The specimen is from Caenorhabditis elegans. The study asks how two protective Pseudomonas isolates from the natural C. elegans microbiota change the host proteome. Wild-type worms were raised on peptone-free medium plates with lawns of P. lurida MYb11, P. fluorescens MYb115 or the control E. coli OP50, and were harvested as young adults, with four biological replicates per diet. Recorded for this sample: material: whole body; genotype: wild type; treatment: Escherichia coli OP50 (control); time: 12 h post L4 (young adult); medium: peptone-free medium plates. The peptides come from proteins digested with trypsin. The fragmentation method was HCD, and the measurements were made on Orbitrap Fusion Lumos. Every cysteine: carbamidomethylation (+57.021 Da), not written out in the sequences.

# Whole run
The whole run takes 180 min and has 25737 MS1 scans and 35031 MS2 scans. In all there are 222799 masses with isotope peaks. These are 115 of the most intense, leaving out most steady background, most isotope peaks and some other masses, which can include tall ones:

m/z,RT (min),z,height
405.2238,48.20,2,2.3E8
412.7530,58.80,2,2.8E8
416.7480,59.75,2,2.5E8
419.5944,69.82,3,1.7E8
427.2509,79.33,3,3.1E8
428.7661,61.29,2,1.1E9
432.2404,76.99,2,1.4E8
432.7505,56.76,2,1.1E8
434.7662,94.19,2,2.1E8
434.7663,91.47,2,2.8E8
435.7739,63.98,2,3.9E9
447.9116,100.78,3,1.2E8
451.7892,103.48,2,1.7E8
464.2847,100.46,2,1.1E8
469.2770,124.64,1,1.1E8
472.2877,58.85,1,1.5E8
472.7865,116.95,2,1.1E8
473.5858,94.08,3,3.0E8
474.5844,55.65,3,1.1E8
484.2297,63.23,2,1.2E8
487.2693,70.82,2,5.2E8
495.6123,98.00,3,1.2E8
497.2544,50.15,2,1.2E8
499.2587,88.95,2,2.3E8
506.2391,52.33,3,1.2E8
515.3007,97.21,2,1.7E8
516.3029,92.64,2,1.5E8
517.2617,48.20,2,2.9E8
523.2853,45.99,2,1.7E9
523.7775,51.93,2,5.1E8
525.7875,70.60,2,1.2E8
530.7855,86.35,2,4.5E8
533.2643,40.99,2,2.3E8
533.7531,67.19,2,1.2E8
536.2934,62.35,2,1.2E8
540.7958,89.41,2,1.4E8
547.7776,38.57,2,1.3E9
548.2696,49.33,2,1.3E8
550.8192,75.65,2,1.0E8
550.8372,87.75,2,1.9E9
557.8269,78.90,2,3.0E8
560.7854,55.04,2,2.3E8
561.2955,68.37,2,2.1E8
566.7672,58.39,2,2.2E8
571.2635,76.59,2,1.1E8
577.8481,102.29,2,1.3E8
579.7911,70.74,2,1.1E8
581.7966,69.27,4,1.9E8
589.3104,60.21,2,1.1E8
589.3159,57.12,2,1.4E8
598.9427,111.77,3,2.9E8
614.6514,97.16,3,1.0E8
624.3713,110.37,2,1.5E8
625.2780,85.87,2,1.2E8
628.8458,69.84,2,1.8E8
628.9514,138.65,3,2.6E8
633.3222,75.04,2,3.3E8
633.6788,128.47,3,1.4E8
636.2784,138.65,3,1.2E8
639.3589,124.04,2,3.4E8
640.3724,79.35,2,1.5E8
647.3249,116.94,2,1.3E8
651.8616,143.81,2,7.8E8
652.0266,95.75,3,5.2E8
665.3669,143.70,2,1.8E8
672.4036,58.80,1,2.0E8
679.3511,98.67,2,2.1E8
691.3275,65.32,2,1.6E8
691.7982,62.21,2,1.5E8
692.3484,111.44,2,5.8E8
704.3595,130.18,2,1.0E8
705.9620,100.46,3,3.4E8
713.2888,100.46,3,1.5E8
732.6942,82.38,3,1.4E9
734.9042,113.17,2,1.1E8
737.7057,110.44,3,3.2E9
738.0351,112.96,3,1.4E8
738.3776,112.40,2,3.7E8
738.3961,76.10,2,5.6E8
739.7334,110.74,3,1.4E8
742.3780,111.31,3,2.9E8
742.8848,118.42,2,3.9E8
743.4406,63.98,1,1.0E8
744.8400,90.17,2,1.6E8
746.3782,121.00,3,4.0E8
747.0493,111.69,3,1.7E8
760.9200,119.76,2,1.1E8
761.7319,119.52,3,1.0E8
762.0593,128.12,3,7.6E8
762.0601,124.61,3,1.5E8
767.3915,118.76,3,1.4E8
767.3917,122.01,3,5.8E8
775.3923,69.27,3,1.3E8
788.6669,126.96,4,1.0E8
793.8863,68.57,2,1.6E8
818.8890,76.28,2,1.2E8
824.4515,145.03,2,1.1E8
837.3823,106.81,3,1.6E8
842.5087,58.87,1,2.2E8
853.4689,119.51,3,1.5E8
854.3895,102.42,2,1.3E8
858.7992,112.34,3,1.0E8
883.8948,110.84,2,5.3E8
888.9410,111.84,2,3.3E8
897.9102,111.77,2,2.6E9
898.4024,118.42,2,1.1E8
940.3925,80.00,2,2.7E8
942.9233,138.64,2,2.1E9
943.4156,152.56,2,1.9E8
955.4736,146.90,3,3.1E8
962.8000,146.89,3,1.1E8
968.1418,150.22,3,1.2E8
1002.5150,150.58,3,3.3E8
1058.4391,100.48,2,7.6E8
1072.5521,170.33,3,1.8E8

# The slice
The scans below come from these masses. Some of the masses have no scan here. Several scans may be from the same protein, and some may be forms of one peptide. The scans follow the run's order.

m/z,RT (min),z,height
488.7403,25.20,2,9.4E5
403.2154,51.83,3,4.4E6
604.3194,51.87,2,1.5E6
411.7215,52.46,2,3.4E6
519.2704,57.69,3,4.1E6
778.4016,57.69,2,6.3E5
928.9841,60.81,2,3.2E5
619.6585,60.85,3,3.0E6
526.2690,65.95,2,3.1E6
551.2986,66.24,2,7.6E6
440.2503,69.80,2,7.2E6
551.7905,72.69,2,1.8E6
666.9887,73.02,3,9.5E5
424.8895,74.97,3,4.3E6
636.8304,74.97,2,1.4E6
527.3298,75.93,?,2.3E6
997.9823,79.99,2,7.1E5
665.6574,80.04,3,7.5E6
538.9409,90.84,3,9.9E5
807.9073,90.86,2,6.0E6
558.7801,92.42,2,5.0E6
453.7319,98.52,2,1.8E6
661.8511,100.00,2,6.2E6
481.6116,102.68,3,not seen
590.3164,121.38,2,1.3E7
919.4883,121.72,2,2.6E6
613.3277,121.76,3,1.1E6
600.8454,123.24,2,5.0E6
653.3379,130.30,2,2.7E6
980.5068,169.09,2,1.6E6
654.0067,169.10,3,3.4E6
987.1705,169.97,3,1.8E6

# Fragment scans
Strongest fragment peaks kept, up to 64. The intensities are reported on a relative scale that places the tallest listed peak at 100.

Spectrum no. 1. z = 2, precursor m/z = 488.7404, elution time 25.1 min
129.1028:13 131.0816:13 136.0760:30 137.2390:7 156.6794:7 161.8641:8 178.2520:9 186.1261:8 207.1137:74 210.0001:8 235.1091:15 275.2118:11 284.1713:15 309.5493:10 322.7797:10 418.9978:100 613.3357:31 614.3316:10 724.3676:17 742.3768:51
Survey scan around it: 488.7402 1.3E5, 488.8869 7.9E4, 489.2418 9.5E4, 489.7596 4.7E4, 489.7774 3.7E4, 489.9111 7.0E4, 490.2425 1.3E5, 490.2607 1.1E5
Peak identities:
| m/z | ion |
|---|---|
| 284.1713 | y2 |
| 613.3357 | y5 |
| 742.3768 | y6 |
| 235.1091 | b2 |
| 129.1028 | y1-H2O |
| 724.3676 | y6-H2O |
| 207.1137 | a2 |
| 136.0760 | imm Y |
ID: AYESELHK [90%]

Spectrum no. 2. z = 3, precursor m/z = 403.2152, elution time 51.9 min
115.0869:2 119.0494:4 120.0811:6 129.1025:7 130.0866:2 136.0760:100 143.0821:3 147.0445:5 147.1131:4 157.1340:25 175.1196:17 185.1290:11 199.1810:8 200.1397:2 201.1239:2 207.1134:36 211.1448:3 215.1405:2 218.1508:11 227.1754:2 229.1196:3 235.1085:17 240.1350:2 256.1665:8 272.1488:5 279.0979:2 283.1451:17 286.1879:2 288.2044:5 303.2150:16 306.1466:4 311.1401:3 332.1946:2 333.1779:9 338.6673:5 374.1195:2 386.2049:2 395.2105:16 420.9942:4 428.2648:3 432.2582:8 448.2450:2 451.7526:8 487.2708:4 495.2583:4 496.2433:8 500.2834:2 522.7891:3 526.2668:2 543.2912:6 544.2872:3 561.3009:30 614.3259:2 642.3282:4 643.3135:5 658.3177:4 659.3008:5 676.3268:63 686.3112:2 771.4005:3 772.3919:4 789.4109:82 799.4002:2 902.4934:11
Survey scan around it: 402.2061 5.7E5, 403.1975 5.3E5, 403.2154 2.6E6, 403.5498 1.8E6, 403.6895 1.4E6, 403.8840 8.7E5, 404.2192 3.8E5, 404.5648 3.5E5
Peak identities:
| m/z | ion |
|---|---|
| 175.1196 | y1 |
| 303.2150 | y2 |
| 432.2582 | y3 |
| 561.3009 | y4 |
| 676.3268 | y5 |
| 338.6673 | y5^2 |
| 789.4109 | y6 |
| 395.2105 | y6^2 |
| 902.4934 | y7 |
| 451.7526 | y7^2 |
| 487.2708 | y8^2 |
| 522.7891 | y9^2 |
| 235.1085 | b2 |
| 306.1466 | b3 |
| 286.1879 | y2-NH3 |
| 543.2912 | y4-H2O |
| 272.1488 | y4-H2O^2 |
| 658.3177 | y5-H2O |
| 659.3008 | y5-NH3 |
| 771.4005 | y6-H2O |
| 772.3919 | y6-NH3 |
| 386.2049 | y6-H2O^2 |
| 207.1134 | a2 |
| 115.0869 | internal AA-CO |
| 143.0821 | internal AA |
| 157.1340 | internal AI-CO |
| 185.1290 | internal AI |
| 199.1810 | internal IL-CO |
| 201.1239 | internal LD-CO |
| 227.1754 | internal IL |
| 229.1196 | internal LD |
| 256.1665 | internal AAI |
| 374.1195 | internal DEE |
| 136.0760 | imm Y |
ID: YAAILDEEKR [99%]

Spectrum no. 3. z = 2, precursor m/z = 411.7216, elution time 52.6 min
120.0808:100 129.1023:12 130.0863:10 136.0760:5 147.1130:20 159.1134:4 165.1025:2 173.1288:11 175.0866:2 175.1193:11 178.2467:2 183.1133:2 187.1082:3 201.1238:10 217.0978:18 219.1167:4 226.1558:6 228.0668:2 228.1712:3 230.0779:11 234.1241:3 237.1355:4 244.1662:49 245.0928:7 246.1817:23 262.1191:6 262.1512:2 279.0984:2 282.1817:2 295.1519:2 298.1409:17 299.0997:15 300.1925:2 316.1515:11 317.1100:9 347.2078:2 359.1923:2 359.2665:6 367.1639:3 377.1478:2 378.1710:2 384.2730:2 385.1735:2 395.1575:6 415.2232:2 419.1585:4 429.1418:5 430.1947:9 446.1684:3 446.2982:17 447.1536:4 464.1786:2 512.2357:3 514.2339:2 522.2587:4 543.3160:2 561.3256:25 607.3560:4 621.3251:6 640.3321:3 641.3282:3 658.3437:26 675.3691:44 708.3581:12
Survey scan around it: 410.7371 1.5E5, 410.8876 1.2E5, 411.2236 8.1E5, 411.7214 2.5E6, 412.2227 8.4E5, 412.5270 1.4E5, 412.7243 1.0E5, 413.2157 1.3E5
Peak identities:
| m/z | ion |
|---|---|
| 147.1130 | y1 |
| 246.1817 | y2 |
| 359.2665 | y3 |
| 446.2982 | y4 |
| 561.3256 | y5 |
| 675.3691 | y6 |
| 262.1191 | b2 |
| 377.1478 | b3 |
| 464.1786 | b4 |
| 129.1023 | y1-H2O |
| 130.0863 | y1-NH3 |
| 228.1712 | y2-H2O |
| 543.3160 | y5-H2O |
| 658.3437 | y6-NH3 |
| 245.0928 | b2-NH3 |
| 446.1684 | b4-H2O |
| 447.1536 | b4-NH3 |
| 234.1241 | a2 |
| 173.1288 | internal SL-CO |
| 183.1133 | internal SL-H2O |
| 201.1238 | internal SL |
| 230.0779 | internal ND |
| 282.1817 | internal SLV-H2O |
| 298.1409 | internal DSL-H2O |
| 299.0997 | internal NDS-H2O |
| 300.1925 | internal SLV |
| 316.1515 | internal DSL |
| 317.1100 | internal NDS |
| 430.1947 | internal NDSL |
| 120.0808 | imm F |
ID: FNDSLVK [99%]

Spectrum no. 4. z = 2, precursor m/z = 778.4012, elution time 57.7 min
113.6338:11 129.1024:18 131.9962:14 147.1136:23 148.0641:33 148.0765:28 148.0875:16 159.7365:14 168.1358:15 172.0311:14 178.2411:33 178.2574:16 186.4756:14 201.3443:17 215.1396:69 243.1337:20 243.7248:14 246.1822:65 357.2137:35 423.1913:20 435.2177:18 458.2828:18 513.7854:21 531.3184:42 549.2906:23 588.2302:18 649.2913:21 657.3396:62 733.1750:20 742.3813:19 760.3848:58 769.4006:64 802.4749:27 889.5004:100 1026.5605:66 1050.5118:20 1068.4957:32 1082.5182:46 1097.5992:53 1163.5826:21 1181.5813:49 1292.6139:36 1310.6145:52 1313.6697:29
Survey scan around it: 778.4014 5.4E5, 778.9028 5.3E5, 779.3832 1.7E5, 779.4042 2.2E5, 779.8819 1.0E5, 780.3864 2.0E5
Peak identities:
| m/z | ion |
|---|---|
| 147.1136 | y1 |
| 246.1822 | y2 |
| 531.3184 | y5 |
| 802.4749 | y8 |
| 889.5004 | y9 |
| 1026.5605 | y10 |
| 513.7854 | y10^2 |
| 1097.5992 | y11 |
| 1313.6697 | y13 |
| 657.3396 | y13^2 |
| 243.1337 | b2 |
| 1082.5182 | b11 |
| 1181.5813 | b12 |
| 1310.6145 | b13 |
| 129.1024 | y1-H2O |
| 357.2137 | y3-H2O |
| 649.2913 | b6-H2O |
| 1163.5826 | b12-H2O |
| 1292.6139 | b13-H2O |
| 215.1396 | a2 |
| 769.4006 | parent-H2O^2 |
ID: EISEAHSGTIGVEVK [99%]

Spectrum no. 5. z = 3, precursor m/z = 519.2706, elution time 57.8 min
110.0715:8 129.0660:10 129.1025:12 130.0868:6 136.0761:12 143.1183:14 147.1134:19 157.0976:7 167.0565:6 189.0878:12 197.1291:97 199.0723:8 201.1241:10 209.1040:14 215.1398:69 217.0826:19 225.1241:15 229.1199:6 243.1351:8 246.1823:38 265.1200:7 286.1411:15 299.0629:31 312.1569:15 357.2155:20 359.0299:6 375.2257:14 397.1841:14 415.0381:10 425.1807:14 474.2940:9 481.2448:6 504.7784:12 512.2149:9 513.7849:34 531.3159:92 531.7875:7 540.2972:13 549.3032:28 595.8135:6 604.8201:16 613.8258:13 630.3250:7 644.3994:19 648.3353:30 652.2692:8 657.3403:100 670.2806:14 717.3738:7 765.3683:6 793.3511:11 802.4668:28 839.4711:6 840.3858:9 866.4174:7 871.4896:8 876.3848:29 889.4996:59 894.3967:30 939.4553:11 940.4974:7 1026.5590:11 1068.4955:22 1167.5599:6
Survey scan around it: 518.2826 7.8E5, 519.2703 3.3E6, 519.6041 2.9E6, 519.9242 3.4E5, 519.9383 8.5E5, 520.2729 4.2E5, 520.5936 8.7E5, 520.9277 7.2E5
The same neutral mass as scan 4, at another charge and at about the same time. The peaks in common include that scan's y1, y2, y5, y8, y9, y10, y10^2 and y13^2.
Peak identities:
| m/z | ion |
|---|---|
| 147.1134 | y1 |
| 246.1823 | y2 |
| 375.2257 | y3 |
| 474.2940 | y4 |
| 531.3159 | y5 |
| 644.3994 | y6 |
| 802.4668 | y8 |
| 889.4996 | y9 |
| 1026.5590 | y10 |
| 513.7849 | y10^2 |
| 549.3032 | y11^2 |
| 613.8258 | y12^2 |
| 657.3403 | y13^2 |
| 243.1351 | b2 |
| 129.1025 | y1-H2O |
| 130.0868 | y1-NH3 |
| 357.2155 | y3-H2O |
| 871.4896 | y9-H2O |
| 504.7784 | y10-H2O^2 |
| 540.2972 | y11-H2O^2 |
| 604.8201 | y12-H2O^2 |
| 648.3353 | y13-H2O^2 |
| 225.1241 | b2-H2O |
| 312.1569 | b3-H2O |
| 793.3511 | b8-H2O |
| 894.3967 | b9-H2O |
| 215.1398 | a2 |
| 157.0976 | internal GV |
| 189.0878 | internal SE-CO |
| 199.0723 | internal SE-H2O |
| 201.1241 | internal IS |
| 209.1040 | internal AH |
| 217.0826 | internal SE |
| 229.1199 | internal VE |
| 286.1411 | internal GVE |
| 425.1807 | internal SEAH |
| 110.0715 | imm H |
ID: EISEAHSGTIGVEVK [99%]

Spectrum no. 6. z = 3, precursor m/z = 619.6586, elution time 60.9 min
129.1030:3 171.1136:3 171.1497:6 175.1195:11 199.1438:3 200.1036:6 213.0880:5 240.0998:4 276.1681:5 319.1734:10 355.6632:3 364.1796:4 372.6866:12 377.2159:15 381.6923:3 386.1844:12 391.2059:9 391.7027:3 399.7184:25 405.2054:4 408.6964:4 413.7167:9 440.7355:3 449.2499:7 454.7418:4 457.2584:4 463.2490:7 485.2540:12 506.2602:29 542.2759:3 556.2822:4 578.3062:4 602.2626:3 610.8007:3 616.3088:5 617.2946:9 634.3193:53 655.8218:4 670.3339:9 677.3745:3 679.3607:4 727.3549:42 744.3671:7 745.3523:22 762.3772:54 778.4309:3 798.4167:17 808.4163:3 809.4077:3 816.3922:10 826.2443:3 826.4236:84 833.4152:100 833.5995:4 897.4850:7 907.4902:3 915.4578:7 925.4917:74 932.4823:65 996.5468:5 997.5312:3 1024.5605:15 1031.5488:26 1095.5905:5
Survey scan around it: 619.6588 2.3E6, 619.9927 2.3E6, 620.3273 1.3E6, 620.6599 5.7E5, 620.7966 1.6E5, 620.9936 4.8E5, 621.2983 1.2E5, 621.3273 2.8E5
Peak identities:
| m/z | ion |
|---|---|
| 175.1195 | y1 |
| 276.1681 | y2 |
| 377.2159 | y3 |
| 506.2602 | y4 |
| 634.3193 | y5 |
| 762.3772 | y6 |
| 381.6923 | y6^2 |
| 833.4152 | y7 |
| 932.4823 | y8 |
| 1031.5488 | y9 |
| 386.1844 | b3 |
| 485.2540 | b4 |
| 542.2759 | b5 |
| 670.3339 | b6 |
| 727.3549 | b7 |
| 364.1796 | b7^2 |
| 826.4236 | b8 |
| 413.7167 | b8^2 |
| 925.4917 | b9 |
| 463.2490 | b9^2 |
| 1024.5605 | b10 |
| 1095.5905 | b11 |
| 616.3088 | y5-H2O |
| 617.2946 | y5-NH3 |
| 744.3671 | y6-H2O |
| 745.3523 | y6-NH3 |
| 372.6866 | y6-H2O^2 |
| 816.3922 | y7-NH3 |
| 408.6964 | y7-NH3^2 |
| 915.4578 | y8-NH3 |
| 808.4163 | b8-H2O |
| 405.2054 | b8-NH3^2 |
| 907.4902 | b9-H2O |
| 454.7418 | b9-NH3^2 |
| 457.2584 | a4 |
| 171.1136 | internal VA |
| 171.1497 | internal VV-CO |
| 199.1438 | internal VV |
| 200.1036 | internal AQ |
ID: FTHVGQGVVVAQQETTR [99%]

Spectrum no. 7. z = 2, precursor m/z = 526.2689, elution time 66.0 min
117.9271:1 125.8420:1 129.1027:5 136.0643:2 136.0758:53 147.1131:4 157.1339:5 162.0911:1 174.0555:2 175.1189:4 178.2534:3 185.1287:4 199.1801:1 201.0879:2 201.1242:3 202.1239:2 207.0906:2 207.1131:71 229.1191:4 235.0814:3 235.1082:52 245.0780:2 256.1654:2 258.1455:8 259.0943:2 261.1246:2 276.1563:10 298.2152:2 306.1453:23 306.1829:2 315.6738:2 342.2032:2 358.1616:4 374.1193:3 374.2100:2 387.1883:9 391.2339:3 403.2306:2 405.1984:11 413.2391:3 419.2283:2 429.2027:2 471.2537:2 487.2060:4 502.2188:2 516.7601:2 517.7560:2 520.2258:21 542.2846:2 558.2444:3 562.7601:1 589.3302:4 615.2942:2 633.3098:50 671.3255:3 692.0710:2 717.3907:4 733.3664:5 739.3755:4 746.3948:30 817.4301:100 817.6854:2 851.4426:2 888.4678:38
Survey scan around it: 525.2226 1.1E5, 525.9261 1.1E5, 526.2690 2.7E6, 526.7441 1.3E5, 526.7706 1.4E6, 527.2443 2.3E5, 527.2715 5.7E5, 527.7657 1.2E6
Compared with scan 2, the neutral mass is about 156.10 Da lighter. Shared peaks include that scan's b2 and b3. Shifted by that mass: that scan's y2 to 147.1131 (y1 here), y3 to 276.1563 (y2 here), y4 to 405.1984 (y3 here), y5 to 520.2258 (y4 here), y6 to 633.3098 (y5 here).
Peak identities:
| m/z | ion |
|---|---|
| 147.1131 | y1 |
| 276.1563 | y2 |
| 405.1984 | y3 |
| 520.2258 | y4 |
| 633.3098 | y5 |
| 746.3948 | y6 |
| 817.4301 | y7 |
| 888.4678 | y8 |
| 235.1082 | b2 |
| 306.1453 | b3 |
| 419.2283 | b4 |
| 129.1027 | y1-H2O |
| 258.1455 | y2-H2O |
| 387.1883 | y3-H2O |
| 502.2188 | y4-H2O |
| 615.2942 | y5-H2O |
| 207.1131 | a2 |
| 391.2339 | a4 |
| 517.7560 | parent-NH3^2 |
| 157.1339 | internal AI-CO |
| 185.1287 | internal AI |
| 201.1242 | internal LD-CO |
| 229.1191 | internal LD |
| 245.0780 | internal DE |
| 256.1654 | internal AAI |
| 259.0943 | internal EE |
| 298.2152 | internal AIL |
| 342.2032 | internal ILD |
| 358.1616 | internal LDE |
| 374.1193 | internal DEE |
| 413.2391 | internal AILD |
| 487.2060 | internal LDEE |
| 136.0758 | imm Y |
ID: YAAILDEEK [99%]

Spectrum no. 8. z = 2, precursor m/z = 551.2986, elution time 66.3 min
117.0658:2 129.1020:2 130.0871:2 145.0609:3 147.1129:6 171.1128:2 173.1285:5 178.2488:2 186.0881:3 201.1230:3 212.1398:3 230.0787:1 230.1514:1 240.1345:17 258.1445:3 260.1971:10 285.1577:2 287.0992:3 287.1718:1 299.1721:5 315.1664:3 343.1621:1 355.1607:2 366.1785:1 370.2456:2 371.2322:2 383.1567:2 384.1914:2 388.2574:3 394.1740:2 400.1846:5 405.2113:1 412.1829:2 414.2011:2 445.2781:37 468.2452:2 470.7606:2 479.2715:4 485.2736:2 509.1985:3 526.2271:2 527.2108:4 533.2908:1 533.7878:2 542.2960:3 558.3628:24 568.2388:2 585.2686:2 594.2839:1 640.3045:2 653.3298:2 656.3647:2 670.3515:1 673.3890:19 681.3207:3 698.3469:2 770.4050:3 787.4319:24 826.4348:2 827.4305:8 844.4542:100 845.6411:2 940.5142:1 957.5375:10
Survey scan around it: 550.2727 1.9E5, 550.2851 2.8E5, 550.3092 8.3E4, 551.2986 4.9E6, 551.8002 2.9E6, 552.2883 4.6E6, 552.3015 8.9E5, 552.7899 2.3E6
Peak identities:
| m/z | ion |
|---|---|
| 147.1129 | y1 |
| 260.1971 | y2 |
| 388.2574 | y3 |
| 445.2781 | y4 |
| 558.3628 | y5 |
| 673.3890 | y6 |
| 787.4319 | y7 |
| 844.4542 | y8 |
| 957.5375 | y9 |
| 479.2715 | y9^2 |
| 145.0609 | b2 |
| 258.1445 | b3 |
| 315.1664 | b4 |
| 129.1020 | y1-H2O |
| 130.0871 | y1-NH3 |
| 370.2456 | y3-H2O |
| 371.2322 | y3-NH3 |
| 656.3647 | y6-NH3 |
| 770.4050 | y7-NH3 |
| 826.4348 | y8-H2O |
| 827.4305 | y8-NH3 |
| 940.5142 | y9-NH3 |
| 470.7606 | y9-NH3^2 |
| 240.1345 | b3-H2O |
| 412.1829 | b5-NH3 |
| 526.2271 | b6-H2O |
| 527.2108 | b6-NH3 |
| 117.0658 | a2 |
| 230.1514 | a3 |
| 287.1718 | a4 |
| 542.2960 | parent-H2O^2 |
| 171.1128 | internal LG |
| 173.1285 | internal SL-CO |
| 186.0881 | internal GQ |
| 201.1230 | internal SL |
| 230.0787 | internal ND |
| 285.1577 | internal LGN |
| 287.0992 | internal GND |
| 299.1721 | internal IGQ |
| 343.1621 | internal NDI |
| 400.1846 | internal LGND |
| 414.2011 | internal DIGQ |
ID: GSLGNDIGQIK [99%]

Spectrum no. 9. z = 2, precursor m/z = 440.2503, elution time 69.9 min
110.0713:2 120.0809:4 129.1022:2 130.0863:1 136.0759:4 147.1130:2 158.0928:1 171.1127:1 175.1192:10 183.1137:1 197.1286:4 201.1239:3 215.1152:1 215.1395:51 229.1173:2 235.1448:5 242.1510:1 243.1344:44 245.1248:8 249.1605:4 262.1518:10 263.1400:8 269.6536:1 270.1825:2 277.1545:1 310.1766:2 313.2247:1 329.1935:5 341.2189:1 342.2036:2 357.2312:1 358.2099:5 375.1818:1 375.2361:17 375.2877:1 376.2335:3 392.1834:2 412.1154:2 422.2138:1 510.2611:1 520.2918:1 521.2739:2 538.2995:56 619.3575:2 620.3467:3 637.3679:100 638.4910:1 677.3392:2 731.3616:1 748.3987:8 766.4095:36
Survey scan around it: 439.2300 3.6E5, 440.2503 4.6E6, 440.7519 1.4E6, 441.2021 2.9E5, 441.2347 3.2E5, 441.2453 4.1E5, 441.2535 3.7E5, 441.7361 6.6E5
Peak identities:
| m/z | ion |
|---|---|
| 175.1192 | y1 |
| 262.1518 | y2 |
| 375.2361 | y3 |
| 538.2995 | y4 |
| 269.6536 | y4^2 |
| 637.3679 | y5 |
| 766.4095 | y6 |
| 243.1344 | b2 |
| 342.2036 | b3 |
| 158.0928 | y1-NH3 |
| 245.1248 | y2-NH3 |
| 358.2099 | y3-NH3 |
| 520.2918 | y4-H2O |
| 521.2739 | y4-NH3 |
| 619.3575 | y5-H2O |
| 620.3467 | y5-NH3 |
| 748.3987 | y6-H2O |
| 215.1395 | a2 |
| 183.1137 | internal IS-H2O |
| 201.1239 | internal IS |
| 229.1173 | internal EV |
| 235.1448 | internal VY-CO |
| 249.1605 | internal YI-CO |
| 263.1400 | internal VY |
| 277.1545 | internal YI |
| 392.1834 | internal EVY |
| 136.0759 | imm Y |
ID: LEVYISR [99%]

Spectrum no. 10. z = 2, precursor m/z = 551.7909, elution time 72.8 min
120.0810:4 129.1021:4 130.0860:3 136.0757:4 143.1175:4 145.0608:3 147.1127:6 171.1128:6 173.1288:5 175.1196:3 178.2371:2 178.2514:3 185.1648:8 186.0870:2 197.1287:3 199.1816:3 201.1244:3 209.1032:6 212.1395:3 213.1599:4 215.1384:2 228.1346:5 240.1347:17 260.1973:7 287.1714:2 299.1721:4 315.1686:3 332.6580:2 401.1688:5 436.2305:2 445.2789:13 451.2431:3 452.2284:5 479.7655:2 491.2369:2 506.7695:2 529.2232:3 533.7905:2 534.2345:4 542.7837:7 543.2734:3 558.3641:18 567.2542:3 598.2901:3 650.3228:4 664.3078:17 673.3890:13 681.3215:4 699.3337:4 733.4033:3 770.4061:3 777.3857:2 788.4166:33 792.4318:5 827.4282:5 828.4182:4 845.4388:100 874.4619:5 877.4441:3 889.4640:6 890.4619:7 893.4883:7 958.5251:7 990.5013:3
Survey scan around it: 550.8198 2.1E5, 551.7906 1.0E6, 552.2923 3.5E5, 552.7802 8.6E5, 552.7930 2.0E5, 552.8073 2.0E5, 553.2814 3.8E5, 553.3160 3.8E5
Relative to scan 8, this peptide measures about 0.98 Da heavier. Recurring here: that scan's b2, b4, y1, y2, y4, y5 and y6. Shifted by that mass, divided by the ion's charge: that scan's y7 to 788.4166, y8 to 845.4388, y9 to 958.5251, y9^2 to 479.7655.
Peak identities:
| m/z | ion |
|---|---|
| 147.1127 | y1 |
| 260.1973 | y2 |
| 445.2789 | y4 |
| 558.3641 | y5 |
| 673.3890 | y6 |
| 788.4166 | y7 |
| 845.4388 | y8 |
| 958.5251 | y9 |
| 479.7655 | y9^2 |
| 145.0608 | b2 |
| 315.1686 | b4 |
| 129.1021 | y1-H2O |
| 130.0860 | y1-NH3 |
| 770.4061 | y7-H2O |
| 827.4282 | y8-H2O |
| 828.4182 | y8-NH3 |
| 240.1347 | b3-H2O |
| 287.1714 | a4 |
| 542.7837 | parent-H2O^2 |
| 543.2734 | parent-NH3^2 |
| 143.1175 | internal LG-CO |
| 171.1128 | internal LG |
| 173.1288 | internal SL-CO |
| 186.0870 | internal GQ |
| 201.1244 | internal SL |
| 299.1721 | internal IGQ |
| 401.1688 | internal LGN[+0.9840]D |
ID: GSLGN[+0.9840]DIGQIK [99%]

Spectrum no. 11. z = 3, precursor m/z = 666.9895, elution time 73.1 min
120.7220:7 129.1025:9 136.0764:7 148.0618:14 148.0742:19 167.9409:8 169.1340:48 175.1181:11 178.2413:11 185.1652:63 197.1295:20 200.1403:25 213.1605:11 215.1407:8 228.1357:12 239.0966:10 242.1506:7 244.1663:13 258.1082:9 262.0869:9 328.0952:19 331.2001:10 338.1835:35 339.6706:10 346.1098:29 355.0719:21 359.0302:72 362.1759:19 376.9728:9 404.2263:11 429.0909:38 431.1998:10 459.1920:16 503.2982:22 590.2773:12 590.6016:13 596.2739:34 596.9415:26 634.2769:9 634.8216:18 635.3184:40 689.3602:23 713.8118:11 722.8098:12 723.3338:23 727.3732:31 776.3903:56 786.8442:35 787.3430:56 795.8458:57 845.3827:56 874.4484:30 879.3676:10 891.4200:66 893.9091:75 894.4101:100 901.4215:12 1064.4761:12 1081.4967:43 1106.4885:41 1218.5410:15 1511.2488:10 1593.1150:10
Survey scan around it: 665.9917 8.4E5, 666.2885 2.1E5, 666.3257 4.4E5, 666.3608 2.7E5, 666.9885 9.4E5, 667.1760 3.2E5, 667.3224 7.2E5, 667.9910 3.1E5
Peak identities:
| m/z | ion |
|---|---|
| 175.1181 | y1 |
| 404.2263 | y3 |
| 503.2982 | y4 |
| 689.3602 | y6 |
| 776.3903 | y7 |
| 891.4200 | y8 |
| 1081.4967 | y9 |
| 1218.5410 | y10 |
| 795.8458 | y13^2 |
| 845.3827 | y14^2 |
| 893.9091 | y15^2 |
| 596.2739 | y15^3 |
| 213.1605 | b2 |
| 1064.4761 | y9-NH3 |
| 722.8098 | y12-NH3^2 |
| 786.8442 | y13-H2O^2 |
| 787.3430 | y13-NH3^2 |
| 185.1652 | a2 |
| 894.4101 | y15^2 M+1 |
ID: LVPVEQDHW[+3.9949]DSGEVQTR [90%]

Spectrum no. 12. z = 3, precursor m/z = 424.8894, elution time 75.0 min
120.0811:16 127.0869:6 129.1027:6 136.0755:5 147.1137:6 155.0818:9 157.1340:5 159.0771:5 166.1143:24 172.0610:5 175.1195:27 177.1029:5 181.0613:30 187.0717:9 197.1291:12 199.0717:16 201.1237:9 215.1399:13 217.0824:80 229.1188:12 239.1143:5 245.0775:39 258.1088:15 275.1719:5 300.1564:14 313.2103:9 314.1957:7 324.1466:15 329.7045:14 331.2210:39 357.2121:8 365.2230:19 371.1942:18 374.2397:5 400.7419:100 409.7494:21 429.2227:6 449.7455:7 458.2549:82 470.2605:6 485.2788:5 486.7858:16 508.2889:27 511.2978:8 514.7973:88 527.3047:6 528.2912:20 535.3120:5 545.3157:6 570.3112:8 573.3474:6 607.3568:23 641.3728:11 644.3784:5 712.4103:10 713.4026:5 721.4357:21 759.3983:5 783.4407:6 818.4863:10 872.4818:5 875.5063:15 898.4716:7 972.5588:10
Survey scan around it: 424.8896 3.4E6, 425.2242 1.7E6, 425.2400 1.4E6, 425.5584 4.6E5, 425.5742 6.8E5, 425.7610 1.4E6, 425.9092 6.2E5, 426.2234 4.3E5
Peak identities:
| m/z | ion |
|---|---|
| 175.1195 | y1 |
| 331.2210 | y2 |
| 166.1143 | y2^2 |
| 545.3157 | y4 |
| 329.7045 | y5^2 |
| 365.2230 | y6^2 |
| 400.7419 | y7^2 |
| 458.2549 | y8^2 |
| 514.7973 | y9^2 |
| 245.0775 | b2 |
| 313.2103 | y2-H2O |
| 314.1957 | y2-NH3 |
| 429.2227 | y3-NH3 |
| 527.3047 | y4-H2O |
| 528.2912 | y4-NH3 |
| 641.3728 | y5-NH3 |
| 712.4103 | y6-NH3 |
| 898.4716 | y8-NH3 |
| 449.7455 | y8-NH3^2 |
| 570.3112 | y10-H2O^2 |
| 217.0824 | a2 |
| 159.0771 | internal DA-CO |
| 187.0717 | internal DA |
| 201.1237 | internal LD-CO |
| 229.1188 | internal LD |
| 258.1088 | internal DAA |
| 300.1564 | internal LDA |
| 371.1942 | internal LDAA |
ID: DELDAAIVDRR [99%]
Likely also present: FGPPGPPIHVGAK (3+, m/z 425.24): y1 147.1137, y3 275.1719, y4 374.2397, y5 511.2978, y7 721.4357, y8 818.4863, y9 875.5063, y10 972.5588

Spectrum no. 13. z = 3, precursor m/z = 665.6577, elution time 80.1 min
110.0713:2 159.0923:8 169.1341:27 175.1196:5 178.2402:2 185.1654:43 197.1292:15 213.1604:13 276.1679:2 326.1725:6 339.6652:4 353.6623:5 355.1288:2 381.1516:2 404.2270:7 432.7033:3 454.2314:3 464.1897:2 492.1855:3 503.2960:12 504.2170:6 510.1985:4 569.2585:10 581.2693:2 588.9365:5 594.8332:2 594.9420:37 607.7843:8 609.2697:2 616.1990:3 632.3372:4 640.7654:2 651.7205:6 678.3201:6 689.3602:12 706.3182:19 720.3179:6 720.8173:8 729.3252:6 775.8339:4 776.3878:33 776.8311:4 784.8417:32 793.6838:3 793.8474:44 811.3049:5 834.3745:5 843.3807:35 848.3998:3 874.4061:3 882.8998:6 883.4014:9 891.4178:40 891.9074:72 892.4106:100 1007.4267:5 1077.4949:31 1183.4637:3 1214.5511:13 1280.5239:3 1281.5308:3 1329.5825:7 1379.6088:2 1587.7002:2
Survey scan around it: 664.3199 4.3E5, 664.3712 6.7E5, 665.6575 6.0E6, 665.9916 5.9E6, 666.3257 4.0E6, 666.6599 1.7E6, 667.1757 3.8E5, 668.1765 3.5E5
Relative to scan 11, the neutral mass is about 4.00 Da lighter. Recurring here: that scan's b2, y1, y3, y4, y6, y7 and y8. Moved by the same mass, divided by the ion's charge: that scan's y9 to 1077.4949, y10 to 1214.5511, y13^2 to 793.8474, y14^2 to 843.3807, y15^2 to 891.9074.
Peak identities:
| m/z | ion |
|---|---|
| 175.1196 | y1 |
| 276.1679 | y2 |
| 404.2270 | y3 |
| 503.2960 | y4 |
| 632.3372 | y5 |
| 689.3602 | y6 |
| 776.3878 | y7 |
| 891.4178 | y8 |
| 1077.4949 | y9 |
| 1214.5511 | y10 |
| 607.7843 | y10^2 |
| 1329.5825 | y11 |
| 729.3252 | y12^2 |
| 793.8474 | y13^2 |
| 843.3807 | y14^2 |
| 891.9074 | y15^2 |
| 594.9420 | y15^3 |
| 213.1604 | b2 |
| 720.3179 | y12-H2O^2 |
| 720.8173 | y12-NH3^2 |
| 784.8417 | y13-H2O^2 |
| 834.3745 | y14-H2O^2 |
| 882.8998 | y15-H2O^2 |
| 883.4014 | y15-NH3^2 |
| 185.1654 | a2 |
| 169.1341 | internal VP-CO |
| 197.1292 | internal VP |
| 326.1725 | internal PVE |
| 381.1516 | internal QDH |
| 454.2314 | internal PVEQ |
| 510.1985 | internal EQDH |
| 569.2585 | internal PVEQD |
| 706.3182 | internal PVEQDH |
| 110.0713 | imm H |
| 159.0923 | imm W |
| 892.4106 | y15^2 M+1 |
ID: LVPVEQDHWDSGEVQTR [99%]

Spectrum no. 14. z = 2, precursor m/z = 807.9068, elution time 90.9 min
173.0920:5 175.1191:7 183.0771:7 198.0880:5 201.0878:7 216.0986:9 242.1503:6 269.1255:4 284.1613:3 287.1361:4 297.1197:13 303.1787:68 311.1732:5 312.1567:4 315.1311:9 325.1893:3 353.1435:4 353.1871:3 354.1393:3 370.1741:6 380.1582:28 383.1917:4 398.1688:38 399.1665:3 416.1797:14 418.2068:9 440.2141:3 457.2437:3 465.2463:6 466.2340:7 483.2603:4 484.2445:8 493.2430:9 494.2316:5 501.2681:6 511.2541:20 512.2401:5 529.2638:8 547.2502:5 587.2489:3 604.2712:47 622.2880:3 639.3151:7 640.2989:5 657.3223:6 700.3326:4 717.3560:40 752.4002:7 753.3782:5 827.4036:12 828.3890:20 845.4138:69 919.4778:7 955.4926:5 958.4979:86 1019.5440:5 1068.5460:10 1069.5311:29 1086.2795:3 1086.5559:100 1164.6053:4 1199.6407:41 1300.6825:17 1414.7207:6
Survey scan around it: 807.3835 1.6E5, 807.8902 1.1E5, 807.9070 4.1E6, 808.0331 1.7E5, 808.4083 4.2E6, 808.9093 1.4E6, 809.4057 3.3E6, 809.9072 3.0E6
Peak identities:
| m/z | ion |
|---|---|
| 175.1191 | y1 |
| 303.1787 | y2 |
| 418.2068 | y3 |
| 547.2502 | y4 |
| 604.2712 | y5 |
| 717.3560 | y6 |
| 845.4138 | y7 |
| 958.4979 | y8 |
| 1086.5559 | y9 |
| 1199.6407 | y10 |
| 1300.6825 | y11 |
| 201.0878 | b2 |
| 315.1311 | b3 |
| 416.1797 | b4 |
| 529.2638 | b5 |
| 657.3223 | b6 |
| 587.2489 | y5-NH3 |
| 700.3326 | y6-NH3 |
| 827.4036 | y7-H2O |
| 828.3890 | y7-NH3 |
| 1068.5460 | y9-H2O |
| 1069.5311 | y9-NH3 |
| 183.0771 | b2-H2O |
| 297.1197 | b3-H2O |
| 398.1688 | b4-H2O |
| 511.2541 | b5-H2O |
| 512.2401 | b5-NH3 |
| 639.3151 | b6-H2O |
| 640.2989 | b6-NH3 |
| 752.4002 | b7-H2O |
| 753.3782 | b7-NH3 |
| 173.0920 | a2 |
| 287.1361 | a3 |
| 501.2681 | a5 |
| 198.0880 | internal NT-H2O |
| 216.0986 | internal NT |
| 242.1503 | internal LQ |
| 457.2437 | internal NTLQ |
ID: EANTLQIQLGEDQR [99%]

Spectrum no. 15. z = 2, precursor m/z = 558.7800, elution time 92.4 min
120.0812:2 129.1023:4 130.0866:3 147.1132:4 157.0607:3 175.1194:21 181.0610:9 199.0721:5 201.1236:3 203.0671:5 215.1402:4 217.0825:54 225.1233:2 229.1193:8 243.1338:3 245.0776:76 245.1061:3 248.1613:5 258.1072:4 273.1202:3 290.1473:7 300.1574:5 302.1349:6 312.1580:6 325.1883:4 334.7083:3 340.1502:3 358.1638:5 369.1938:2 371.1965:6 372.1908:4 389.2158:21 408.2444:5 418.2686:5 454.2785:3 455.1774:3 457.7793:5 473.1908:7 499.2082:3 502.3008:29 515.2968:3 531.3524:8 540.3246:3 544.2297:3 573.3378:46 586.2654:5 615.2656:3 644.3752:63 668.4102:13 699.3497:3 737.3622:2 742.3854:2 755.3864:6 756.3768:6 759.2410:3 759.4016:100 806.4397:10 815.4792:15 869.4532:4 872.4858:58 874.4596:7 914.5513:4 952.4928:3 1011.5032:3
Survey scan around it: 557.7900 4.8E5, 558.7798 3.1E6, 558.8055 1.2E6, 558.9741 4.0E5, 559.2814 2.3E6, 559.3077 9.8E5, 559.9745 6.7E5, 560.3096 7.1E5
Relative to scan 12, this peptide measures about 156.10 Da lighter. Shared peaks include scan 12's b2 and y1. Shifted by that mass: that scan's y4 to 389.2158 (y3 here).
Peak identities:
| m/z | ion |
|---|---|
| 175.1194 | y1 |
| 290.1473 | y2 |
| 389.2158 | y3 |
| 502.3008 | y4 |
| 573.3378 | y5 |
| 644.3752 | y6 |
| 759.4016 | y7 |
| 872.4858 | y8 |
| 245.0776 | b2 |
| 358.1638 | b3 |
| 473.1908 | b4 |
| 544.2297 | b5 |
| 615.2656 | b6 |
| 273.1202 | y2-NH3 |
| 372.1908 | y3-NH3 |
| 340.1502 | b3-H2O |
| 455.1774 | b4-H2O |
| 217.0825 | a2 |
| 201.1236 | internal LD-CO |
| 215.1402 | internal EL-CO |
| 225.1233 | internal EL-H2O |
| 229.1193 | internal LD |
| 243.1338 | internal EL |
| 258.1072 | internal DAA |
| 300.1574 | internal LDA |
| 371.1965 | internal LDAA |
ID: DELDAAIVDR [99%]

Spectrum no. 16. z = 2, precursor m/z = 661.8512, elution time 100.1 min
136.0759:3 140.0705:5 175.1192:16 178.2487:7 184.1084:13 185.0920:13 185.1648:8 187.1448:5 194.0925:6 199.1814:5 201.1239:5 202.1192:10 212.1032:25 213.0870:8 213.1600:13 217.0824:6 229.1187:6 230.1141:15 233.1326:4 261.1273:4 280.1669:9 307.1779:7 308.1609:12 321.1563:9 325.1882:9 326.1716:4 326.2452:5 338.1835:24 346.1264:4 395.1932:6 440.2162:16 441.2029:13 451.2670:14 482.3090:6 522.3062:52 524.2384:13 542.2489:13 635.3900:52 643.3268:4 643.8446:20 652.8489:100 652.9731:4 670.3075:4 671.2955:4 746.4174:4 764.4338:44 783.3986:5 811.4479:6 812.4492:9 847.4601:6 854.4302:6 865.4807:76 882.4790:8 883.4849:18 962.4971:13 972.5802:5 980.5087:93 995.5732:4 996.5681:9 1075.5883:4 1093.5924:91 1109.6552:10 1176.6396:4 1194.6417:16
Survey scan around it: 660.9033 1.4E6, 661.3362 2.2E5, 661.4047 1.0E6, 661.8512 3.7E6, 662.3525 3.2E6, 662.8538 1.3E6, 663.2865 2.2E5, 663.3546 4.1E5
Peak identities:
| m/z | ion |
|---|---|
| 175.1192 | y1 |
| 338.1835 | y2 |
| 451.2670 | y3 |
| 522.3062 | y4 |
| 635.3900 | y5 |
| 764.4338 | y6 |
| 865.4807 | y7 |
| 980.5087 | y8 |
| 1093.5924 | y9 |
| 1194.6417 | y10 |
| 230.1141 | b2 |
| 321.1563 | y2-NH3 |
| 746.4174 | y6-H2O |
| 962.4971 | y8-H2O |
| 1075.5883 | y9-H2O |
| 1176.6396 | y10-H2O |
| 212.1032 | b2-H2O |
| 213.0870 | b2-NH3 |
| 325.1882 | b3-H2O |
| 326.1716 | b3-NH3 |
| 440.2162 | b4-H2O |
| 441.2029 | b4-NH3 |
| 542.2489 | b5-NH3 |
| 670.3075 | b6-H2O |
| 671.2955 | b6-NH3 |
| 783.3986 | b7-H2O |
| 854.4302 | b8-H2O |
| 202.1192 | a2 |
| 652.8489 | parent-H2O^2 |
| 201.1239 | internal LD-CO |
| 217.0824 | internal DT |
| 229.1187 | internal LD |
| 346.1264 | internal DTE |
| 136.0759 | imm Y |
ID: QTLDTEIAIYR [99%]
Likely also present: LVIIANNTPPLR (2+, m/z 660.90): b2 213.1600, b3 326.2452, y4 482.3090, y7 811.4479, y8 882.4790, y9 995.5732

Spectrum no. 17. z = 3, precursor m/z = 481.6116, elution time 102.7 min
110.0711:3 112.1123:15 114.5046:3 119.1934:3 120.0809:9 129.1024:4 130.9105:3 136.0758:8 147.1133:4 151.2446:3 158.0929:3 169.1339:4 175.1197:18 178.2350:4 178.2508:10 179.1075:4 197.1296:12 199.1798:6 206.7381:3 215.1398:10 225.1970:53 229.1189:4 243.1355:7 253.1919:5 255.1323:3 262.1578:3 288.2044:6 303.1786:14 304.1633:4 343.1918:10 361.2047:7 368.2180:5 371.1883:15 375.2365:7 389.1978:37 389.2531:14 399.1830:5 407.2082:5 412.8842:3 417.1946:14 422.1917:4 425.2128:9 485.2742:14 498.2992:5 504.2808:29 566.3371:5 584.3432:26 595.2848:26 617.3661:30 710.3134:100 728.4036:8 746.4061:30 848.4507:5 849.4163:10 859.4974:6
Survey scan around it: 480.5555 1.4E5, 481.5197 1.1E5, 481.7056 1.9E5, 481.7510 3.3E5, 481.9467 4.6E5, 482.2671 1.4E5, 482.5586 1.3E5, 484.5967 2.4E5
Peak identities:
| m/z | ion |
|---|---|
| 175.1197 | y1 |
| 288.2044 | y2 |
| 389.2531 | y3 |
| 504.2808 | y4 |
| 617.3661 | y5 |
| 746.4061 | y6 |
| 859.4974 | y7 |
| 485.2742 | b4 |
| 584.3432 | b5 |
| 158.0929 | y1-NH3 |
| 728.4036 | y6-H2O |
| 566.3371 | b5-H2O |
ID: NKELVIELDTLR [99%]

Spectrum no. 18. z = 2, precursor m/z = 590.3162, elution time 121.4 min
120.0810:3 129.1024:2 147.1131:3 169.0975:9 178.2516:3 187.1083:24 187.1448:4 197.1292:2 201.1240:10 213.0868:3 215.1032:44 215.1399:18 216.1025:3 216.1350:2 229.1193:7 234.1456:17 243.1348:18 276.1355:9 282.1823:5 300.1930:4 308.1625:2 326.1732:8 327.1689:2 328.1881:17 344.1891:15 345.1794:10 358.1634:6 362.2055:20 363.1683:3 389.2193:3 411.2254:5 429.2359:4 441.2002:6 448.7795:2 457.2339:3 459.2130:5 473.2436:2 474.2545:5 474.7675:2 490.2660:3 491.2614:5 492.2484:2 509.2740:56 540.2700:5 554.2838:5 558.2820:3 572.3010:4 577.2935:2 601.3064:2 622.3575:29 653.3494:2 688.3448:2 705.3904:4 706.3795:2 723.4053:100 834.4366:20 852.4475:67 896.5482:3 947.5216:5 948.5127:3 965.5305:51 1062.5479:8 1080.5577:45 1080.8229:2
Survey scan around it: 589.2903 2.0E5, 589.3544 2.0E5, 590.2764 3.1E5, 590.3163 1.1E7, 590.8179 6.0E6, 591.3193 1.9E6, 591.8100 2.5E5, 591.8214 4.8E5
Peak identities:
| m/z | ion |
|---|---|
| 147.1131 | y1 |
| 234.1456 | y2 |
| 362.2055 | y3 |
| 509.2740 | y4 |
| 622.3575 | y5 |
| 723.4053 | y6 |
| 852.4475 | y7 |
| 965.5305 | y8 |
| 1080.5577 | y9 |
| 215.1032 | b2 |
| 328.1881 | b3 |
| 457.2339 | b4 |
| 558.2820 | b5 |
| 129.1024 | y1-H2O |
| 216.1350 | y2-H2O |
| 345.1794 | y3-NH3 |
| 491.2614 | y4-H2O |
| 492.2484 | y4-NH3 |
| 705.3904 | y6-H2O |
| 706.3795 | y6-NH3 |
| 834.4366 | y7-H2O |
| 947.5216 | y8-H2O |
| 948.5127 | y8-NH3 |
| 1062.5479 | y9-H2O |
| 540.2700 | b5-H2O |
| 653.3494 | b6-H2O |
| 187.1083 | a2 |
| 300.1930 | a3 |
| 429.2359 | a4 |
| 187.1448 | internal TI-CO |
| 197.1292 | internal TI-H2O |
| 201.1240 | internal DL-CO |
| 215.1399 | internal TI |
| 229.1193 | internal DL |
| 243.1348 | internal LE |
| 276.1355 | internal FQ |
| 358.1634 | internal DLE |
| 363.1683 | internal FQS |
| 389.2193 | internal IFQ |
| 459.2130 | internal DLET |
| 490.2660 | internal TIFQ |
| 120.0810 | imm F |
ID: VDLETIFQSK [99%]

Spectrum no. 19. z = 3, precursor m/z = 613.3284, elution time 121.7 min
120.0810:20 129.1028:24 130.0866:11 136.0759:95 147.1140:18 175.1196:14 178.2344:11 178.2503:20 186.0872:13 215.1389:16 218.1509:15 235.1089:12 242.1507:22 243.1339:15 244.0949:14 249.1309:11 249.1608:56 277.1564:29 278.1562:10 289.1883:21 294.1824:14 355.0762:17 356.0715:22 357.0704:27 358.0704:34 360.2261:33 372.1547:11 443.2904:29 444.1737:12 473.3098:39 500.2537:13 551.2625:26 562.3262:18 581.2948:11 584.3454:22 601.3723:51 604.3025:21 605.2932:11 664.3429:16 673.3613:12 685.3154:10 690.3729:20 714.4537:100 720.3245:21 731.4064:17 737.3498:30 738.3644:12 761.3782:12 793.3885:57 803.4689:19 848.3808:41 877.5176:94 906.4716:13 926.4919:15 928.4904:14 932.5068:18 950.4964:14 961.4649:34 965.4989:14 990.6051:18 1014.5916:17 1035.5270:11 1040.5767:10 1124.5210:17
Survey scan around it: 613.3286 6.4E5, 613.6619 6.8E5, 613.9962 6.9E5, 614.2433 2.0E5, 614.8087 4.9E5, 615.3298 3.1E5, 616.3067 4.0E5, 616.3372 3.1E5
Peak identities:
| m/z | ion |
|---|---|
| 147.1140 | y1 |
| 218.1509 | y2 |
| 289.1883 | y3 |
| 360.2261 | y4 |
| 473.3098 | y5 |
| 601.3723 | y6 |
| 714.4537 | y7 |
| 877.5176 | y8 |
| 990.6051 | y9 |
| 277.1564 | b2 |
| 605.2932 | b5 |
| 720.3245 | b6 |
| 848.3808 | b7 |
| 961.4649 | b8 |
| 1124.5210 | b9 |
| 129.1028 | y1-H2O |
| 130.0866 | y1-NH3 |
| 584.3454 | y6-NH3 |
| 249.1608 | a2 |
| 235.1089 | internal YA |
| 242.1507 | internal QL |
| 244.0949 | internal QD |
| 372.1547 | internal QDQ |
| 444.1737 | internal AEQD |
| 136.0759 | imm Y |
ID: LYAEQDQLYLQLAAAK [99%]

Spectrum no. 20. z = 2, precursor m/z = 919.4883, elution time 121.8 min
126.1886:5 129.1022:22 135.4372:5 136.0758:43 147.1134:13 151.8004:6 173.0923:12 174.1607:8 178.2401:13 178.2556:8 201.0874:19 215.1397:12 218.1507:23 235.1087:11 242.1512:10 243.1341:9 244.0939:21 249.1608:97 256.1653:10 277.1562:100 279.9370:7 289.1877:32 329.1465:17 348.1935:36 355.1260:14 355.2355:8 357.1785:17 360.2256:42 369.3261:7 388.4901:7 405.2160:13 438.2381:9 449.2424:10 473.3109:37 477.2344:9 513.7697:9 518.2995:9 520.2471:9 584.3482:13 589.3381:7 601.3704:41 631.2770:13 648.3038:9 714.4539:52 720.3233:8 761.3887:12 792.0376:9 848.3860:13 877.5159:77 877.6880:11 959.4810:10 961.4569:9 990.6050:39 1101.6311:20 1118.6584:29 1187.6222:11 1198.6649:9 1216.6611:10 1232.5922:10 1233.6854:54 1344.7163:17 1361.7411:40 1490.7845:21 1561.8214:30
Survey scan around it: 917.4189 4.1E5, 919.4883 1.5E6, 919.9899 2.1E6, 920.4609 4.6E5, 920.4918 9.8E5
Same neutral mass as scan 19, in a different charge state and at about the same time. Recurring here: scan 19's y2, y3, y4, y5, y6, y7, y8 and y9.
Peak identities:
| m/z | ion |
|---|---|
| 147.1134 | y1 |
| 218.1507 | y2 |
| 289.1877 | y3 |
| 360.2256 | y4 |
| 473.3109 | y5 |
| 601.3704 | y6 |
| 714.4539 | y7 |
| 877.5159 | y8 |
| 990.6050 | y9 |
| 1118.6584 | y10 |
| 1233.6854 | y11 |
| 1361.7411 | y12 |
| 1490.7845 | y13 |
| 1561.8214 | y14 |
| 277.1562 | b2 |
| 348.1935 | b3 |
| 477.2344 | b4 |
| 720.3233 | b6 |
| 848.3860 | b7 |
| 961.4569 | b8 |
| 129.1022 | y1-H2O |
| 584.3482 | y6-NH3 |
| 1101.6311 | y10-NH3 |
| 1216.6611 | y11-NH3 |
| 1344.7163 | y12-NH3 |
| 249.1608 | a2 |
| 449.2424 | a4 |
| 173.0923 | internal AE-CO |
| 201.0874 | internal AE |
| 235.1087 | internal YA |
| 242.1512 | internal QL |
| 244.0939 | internal QD |
| 256.1653 | internal LAA |
| 329.1465 | internal AEQ |
| 355.2355 | internal LQL |
| 357.1785 | internal DQL |
| 405.2160 | internal QLY |
| 518.2995 | internal QLYL |
| 136.0758 | imm Y |
ID: LYAEQDQLYLQLAAAK [99%]

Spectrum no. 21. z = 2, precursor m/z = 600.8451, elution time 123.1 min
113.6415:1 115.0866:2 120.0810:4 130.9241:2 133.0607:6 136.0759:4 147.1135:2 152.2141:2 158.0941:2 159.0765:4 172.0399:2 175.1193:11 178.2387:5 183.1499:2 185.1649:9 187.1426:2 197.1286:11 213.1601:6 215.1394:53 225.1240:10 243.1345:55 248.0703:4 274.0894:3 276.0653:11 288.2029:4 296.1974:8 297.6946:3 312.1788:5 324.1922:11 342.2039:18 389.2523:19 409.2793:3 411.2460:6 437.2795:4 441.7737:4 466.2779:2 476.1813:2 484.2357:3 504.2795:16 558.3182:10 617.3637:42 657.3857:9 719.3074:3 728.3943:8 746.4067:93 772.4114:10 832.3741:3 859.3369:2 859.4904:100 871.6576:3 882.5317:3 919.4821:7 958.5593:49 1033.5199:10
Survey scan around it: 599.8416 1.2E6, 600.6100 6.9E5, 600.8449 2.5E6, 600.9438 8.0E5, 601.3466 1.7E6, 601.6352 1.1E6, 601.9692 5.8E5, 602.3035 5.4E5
Compared with scan 17, this peptide measures about 242.14 Da lighter. The peaks in common include that scan's y1, y2, y3, y4, y5, y6 and y7. Moved by the same mass: that scan's b4 to 243.1345 (b2 here), b5 to 342.2039 (b3 here).
Peak identities:
| m/z | ion |
|---|---|
| 175.1193 | y1 |
| 288.2029 | y2 |
| 389.2523 | y3 |
| 504.2795 | y4 |
| 617.3637 | y5 |
| 746.4067 | y6 |
| 859.4904 | y7 |
| 958.5593 | y8 |
| 243.1345 | b2 |
| 342.2039 | b3 |
| 158.0941 | y1-NH3 |
| 728.3943 | y6-H2O |
| 225.1240 | b2-H2O |
| 324.1922 | b3-H2O |
| 437.2795 | b4-H2O |
| 215.1394 | a2 |
| 185.1649 | internal LV-CO |
| 213.1601 | internal LV |
ID: ELVIELDTLR [99%]

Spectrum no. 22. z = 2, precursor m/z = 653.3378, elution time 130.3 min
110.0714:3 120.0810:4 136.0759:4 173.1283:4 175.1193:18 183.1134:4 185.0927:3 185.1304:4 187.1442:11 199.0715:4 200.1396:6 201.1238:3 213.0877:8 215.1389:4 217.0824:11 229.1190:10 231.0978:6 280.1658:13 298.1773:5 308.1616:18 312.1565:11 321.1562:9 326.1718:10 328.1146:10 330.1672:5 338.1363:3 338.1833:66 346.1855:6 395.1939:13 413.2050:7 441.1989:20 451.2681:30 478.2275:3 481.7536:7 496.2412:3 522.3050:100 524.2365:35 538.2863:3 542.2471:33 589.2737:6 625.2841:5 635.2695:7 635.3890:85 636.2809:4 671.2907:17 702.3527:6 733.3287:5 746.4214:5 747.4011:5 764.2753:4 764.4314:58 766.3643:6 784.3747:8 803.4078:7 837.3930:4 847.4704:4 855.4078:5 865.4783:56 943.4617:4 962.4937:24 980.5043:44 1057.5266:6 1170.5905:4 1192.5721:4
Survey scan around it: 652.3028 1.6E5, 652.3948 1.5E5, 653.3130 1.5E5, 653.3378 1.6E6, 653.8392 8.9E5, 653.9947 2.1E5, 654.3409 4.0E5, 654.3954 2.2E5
Against scan 16, this peptide measures about 17.03 Da lighter. Recurring here: scan 16's y1, y2, y3, y4, y5, y6, y7 and y8. Moved by the same mass: scan 16's b2 to 213.0877.
Peak identities:
| m/z | ion |
|---|---|
| 175.1193 | y1 |
| 338.1833 | y2 |
| 451.2681 | y3 |
| 522.3050 | y4 |
| 635.3890 | y5 |
| 764.4314 | y6 |
| 865.4783 | y7 |
| 980.5043 | y8 |
| 213.0877 | b2 |
| 326.1718 | b3 |
| 441.1989 | b4 |
| 542.2471 | b5 |
| 671.2907 | b6 |
| 784.3747 | b7 |
| 855.4078 | b8 |
| 321.1562 | y2-NH3 |
| 746.4214 | y6-H2O |
| 747.4011 | y6-NH3 |
| 847.4704 | y7-H2O |
| 962.4937 | y8-H2O |
| 481.7536 | y8-H2O^2 |
| 308.1616 | b3-H2O |
| 524.2365 | b5-H2O |
| 766.3643 | b7-H2O |
| 837.3930 | b8-H2O |
| 185.0927 | a2 |
| 298.1773 | a3 |
| 413.2050 | a4 |
| 185.1304 | internal IA |
| 187.1442 | internal TL-CO |
| 199.0715 | internal DT-H2O |
| 201.1238 | internal LD-CO |
| 215.1389 | internal TL |
| 217.0824 | internal DT |
| 229.1190 | internal LD |
| 231.0978 | internal TE |
| 312.1565 | internal TLD-H2O |
| 330.1672 | internal TLD |
| 136.0759 | imm Y |
ID: [-17.0265]-QTLDTEIAIYR [99%]

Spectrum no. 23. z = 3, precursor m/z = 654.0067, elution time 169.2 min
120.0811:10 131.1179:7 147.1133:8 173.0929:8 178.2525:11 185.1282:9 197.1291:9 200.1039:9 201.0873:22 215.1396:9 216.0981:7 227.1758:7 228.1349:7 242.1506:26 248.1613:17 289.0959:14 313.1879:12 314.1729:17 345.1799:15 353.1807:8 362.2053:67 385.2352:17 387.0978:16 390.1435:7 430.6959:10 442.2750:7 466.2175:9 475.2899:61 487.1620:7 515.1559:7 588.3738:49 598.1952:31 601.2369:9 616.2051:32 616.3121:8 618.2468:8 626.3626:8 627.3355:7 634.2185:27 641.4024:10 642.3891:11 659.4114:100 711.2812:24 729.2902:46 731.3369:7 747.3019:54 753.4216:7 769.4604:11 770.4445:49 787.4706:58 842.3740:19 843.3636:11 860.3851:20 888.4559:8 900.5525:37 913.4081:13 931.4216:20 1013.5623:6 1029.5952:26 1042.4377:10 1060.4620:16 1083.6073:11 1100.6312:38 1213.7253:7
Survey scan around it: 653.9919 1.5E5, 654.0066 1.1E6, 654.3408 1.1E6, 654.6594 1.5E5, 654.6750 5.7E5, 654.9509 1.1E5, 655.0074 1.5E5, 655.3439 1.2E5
Peak identities:
| m/z | ion |
|---|---|
| 147.1133 | y1 |
| 248.1613 | y2 |
| 362.2053 | y3 |
| 475.2899 | y4 |
| 588.3738 | y5 |
| 659.4114 | y6 |
| 787.4706 | y7 |
| 900.5525 | y8 |
| 1029.5952 | y9 |
| 1100.6312 | y10 |
| 1213.7253 | y11 |
| 634.2185 | b5 |
| 747.3019 | b6 |
| 860.3851 | b7 |
| 931.4216 | b8 |
| 1060.4620 | b9 |
| 345.1799 | y3-NH3 |
| 173.0929 | y3-NH3^2 |
| 641.4024 | y6-H2O |
| 642.3891 | y6-NH3 |
| 769.4604 | y7-H2O |
| 770.4445 | y7-NH3 |
| 385.2352 | y7-H2O^2 |
| 1083.6073 | y10-NH3 |
| 387.0978 | b3-H2O |
| 515.1559 | b4-H2O |
| 616.2051 | b5-H2O |
| 729.2902 | b6-H2O |
| 842.3740 | b7-H2O |
| 843.3636 | b7-NH3 |
| 913.4081 | b8-H2O |
| 185.1282 | internal IA |
| 197.1291 | internal TL-H2O |
| 200.1039 | internal QA |
| 201.0873 | internal AE |
| 215.1396 | internal TL |
| 216.0981 | internal NT |
| 227.1758 | internal LI |
| 228.1349 | internal LN |
| 242.1506 | internal LQ |
| 289.0959 | internal CQ |
| 313.1879 | internal LQA |
| 314.1729 | internal IAE |
| 390.1435 | internal CQT |
ID: EDCQTLIAELQALLNTK [99%]

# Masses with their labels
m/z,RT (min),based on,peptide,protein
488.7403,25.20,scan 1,AYESELHK,ifb-2
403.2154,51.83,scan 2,YAAILDEEKR,ifb-2
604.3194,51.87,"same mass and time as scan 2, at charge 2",YAAILDEEKR,ifb-2
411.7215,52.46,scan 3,FNDSLVK,ifb-2
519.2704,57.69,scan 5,EISEAHSGTIGVEVK,ifb-2
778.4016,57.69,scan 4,EISEAHSGTIGVEVK,ifb-2
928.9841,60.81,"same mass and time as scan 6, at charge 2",FTHVGQGVVVAQQETTR,ifb-2
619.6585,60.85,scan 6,FTHVGQGVVVAQQETTR,ifb-2
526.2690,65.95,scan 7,YAAILDEEK,ifb-2
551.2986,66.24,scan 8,GSLGNDIGQIK,ifb-2
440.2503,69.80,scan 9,LEVYISR,ifb-2
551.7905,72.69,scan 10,GSLGN[+0.9840]DIGQIK,ifb-2
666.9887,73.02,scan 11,LVPVEQDHW[+3.9949]DSGEVQTR,ifb-2
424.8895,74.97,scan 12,DELDAAIVDRR,ifb-2
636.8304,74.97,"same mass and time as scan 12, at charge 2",DELDAAIVDRR,ifb-2
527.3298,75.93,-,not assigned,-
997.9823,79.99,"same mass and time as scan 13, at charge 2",LVPVEQDHWDSGEVQTR,ifb-2
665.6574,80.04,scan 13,LVPVEQDHWDSGEVQTR,ifb-2
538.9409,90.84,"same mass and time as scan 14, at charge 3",EANTLQIQLGEDQR,ifb-2
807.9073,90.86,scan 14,EANTLQIQLGEDQR,ifb-2
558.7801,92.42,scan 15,DELDAAIVDR,ifb-2
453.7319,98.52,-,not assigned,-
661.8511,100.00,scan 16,QTLDTEIAIYR,ifb-2
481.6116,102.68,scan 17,NKELVIELDTLR,ifb-2
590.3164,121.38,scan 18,VDLETIFQSK,ifb-2
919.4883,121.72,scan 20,LYAEQDQLYLQLAAAK,ifb-2
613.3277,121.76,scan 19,LYAEQDQLYLQLAAAK,ifb-2
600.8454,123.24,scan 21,ELVIELDTLR,ifb-2
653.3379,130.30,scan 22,[-17.0265]-QTLDTEIAIYR,ifb-2
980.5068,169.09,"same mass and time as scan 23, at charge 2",EDCQTLIAELQALLNTK,ifb-2
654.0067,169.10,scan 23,EDCQTLIAELQALLNTK,ifb-2
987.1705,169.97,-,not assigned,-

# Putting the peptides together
- Scans 1, 2, 3, 4, 5, 6, 7, 8, 9, 10, 11, 12, 13, 14, 15, 16, 17, 18, 19, 20, 21, 22 and 23: 18 peptides of Intermediate filament protein ifb-2 (ifb-2, Q19286). These scans cover residues 50-56, 64-86, 89-95, 99-113, 160-196, 262-271, 320-341, 351-378 and 388-421 of its 543 residues.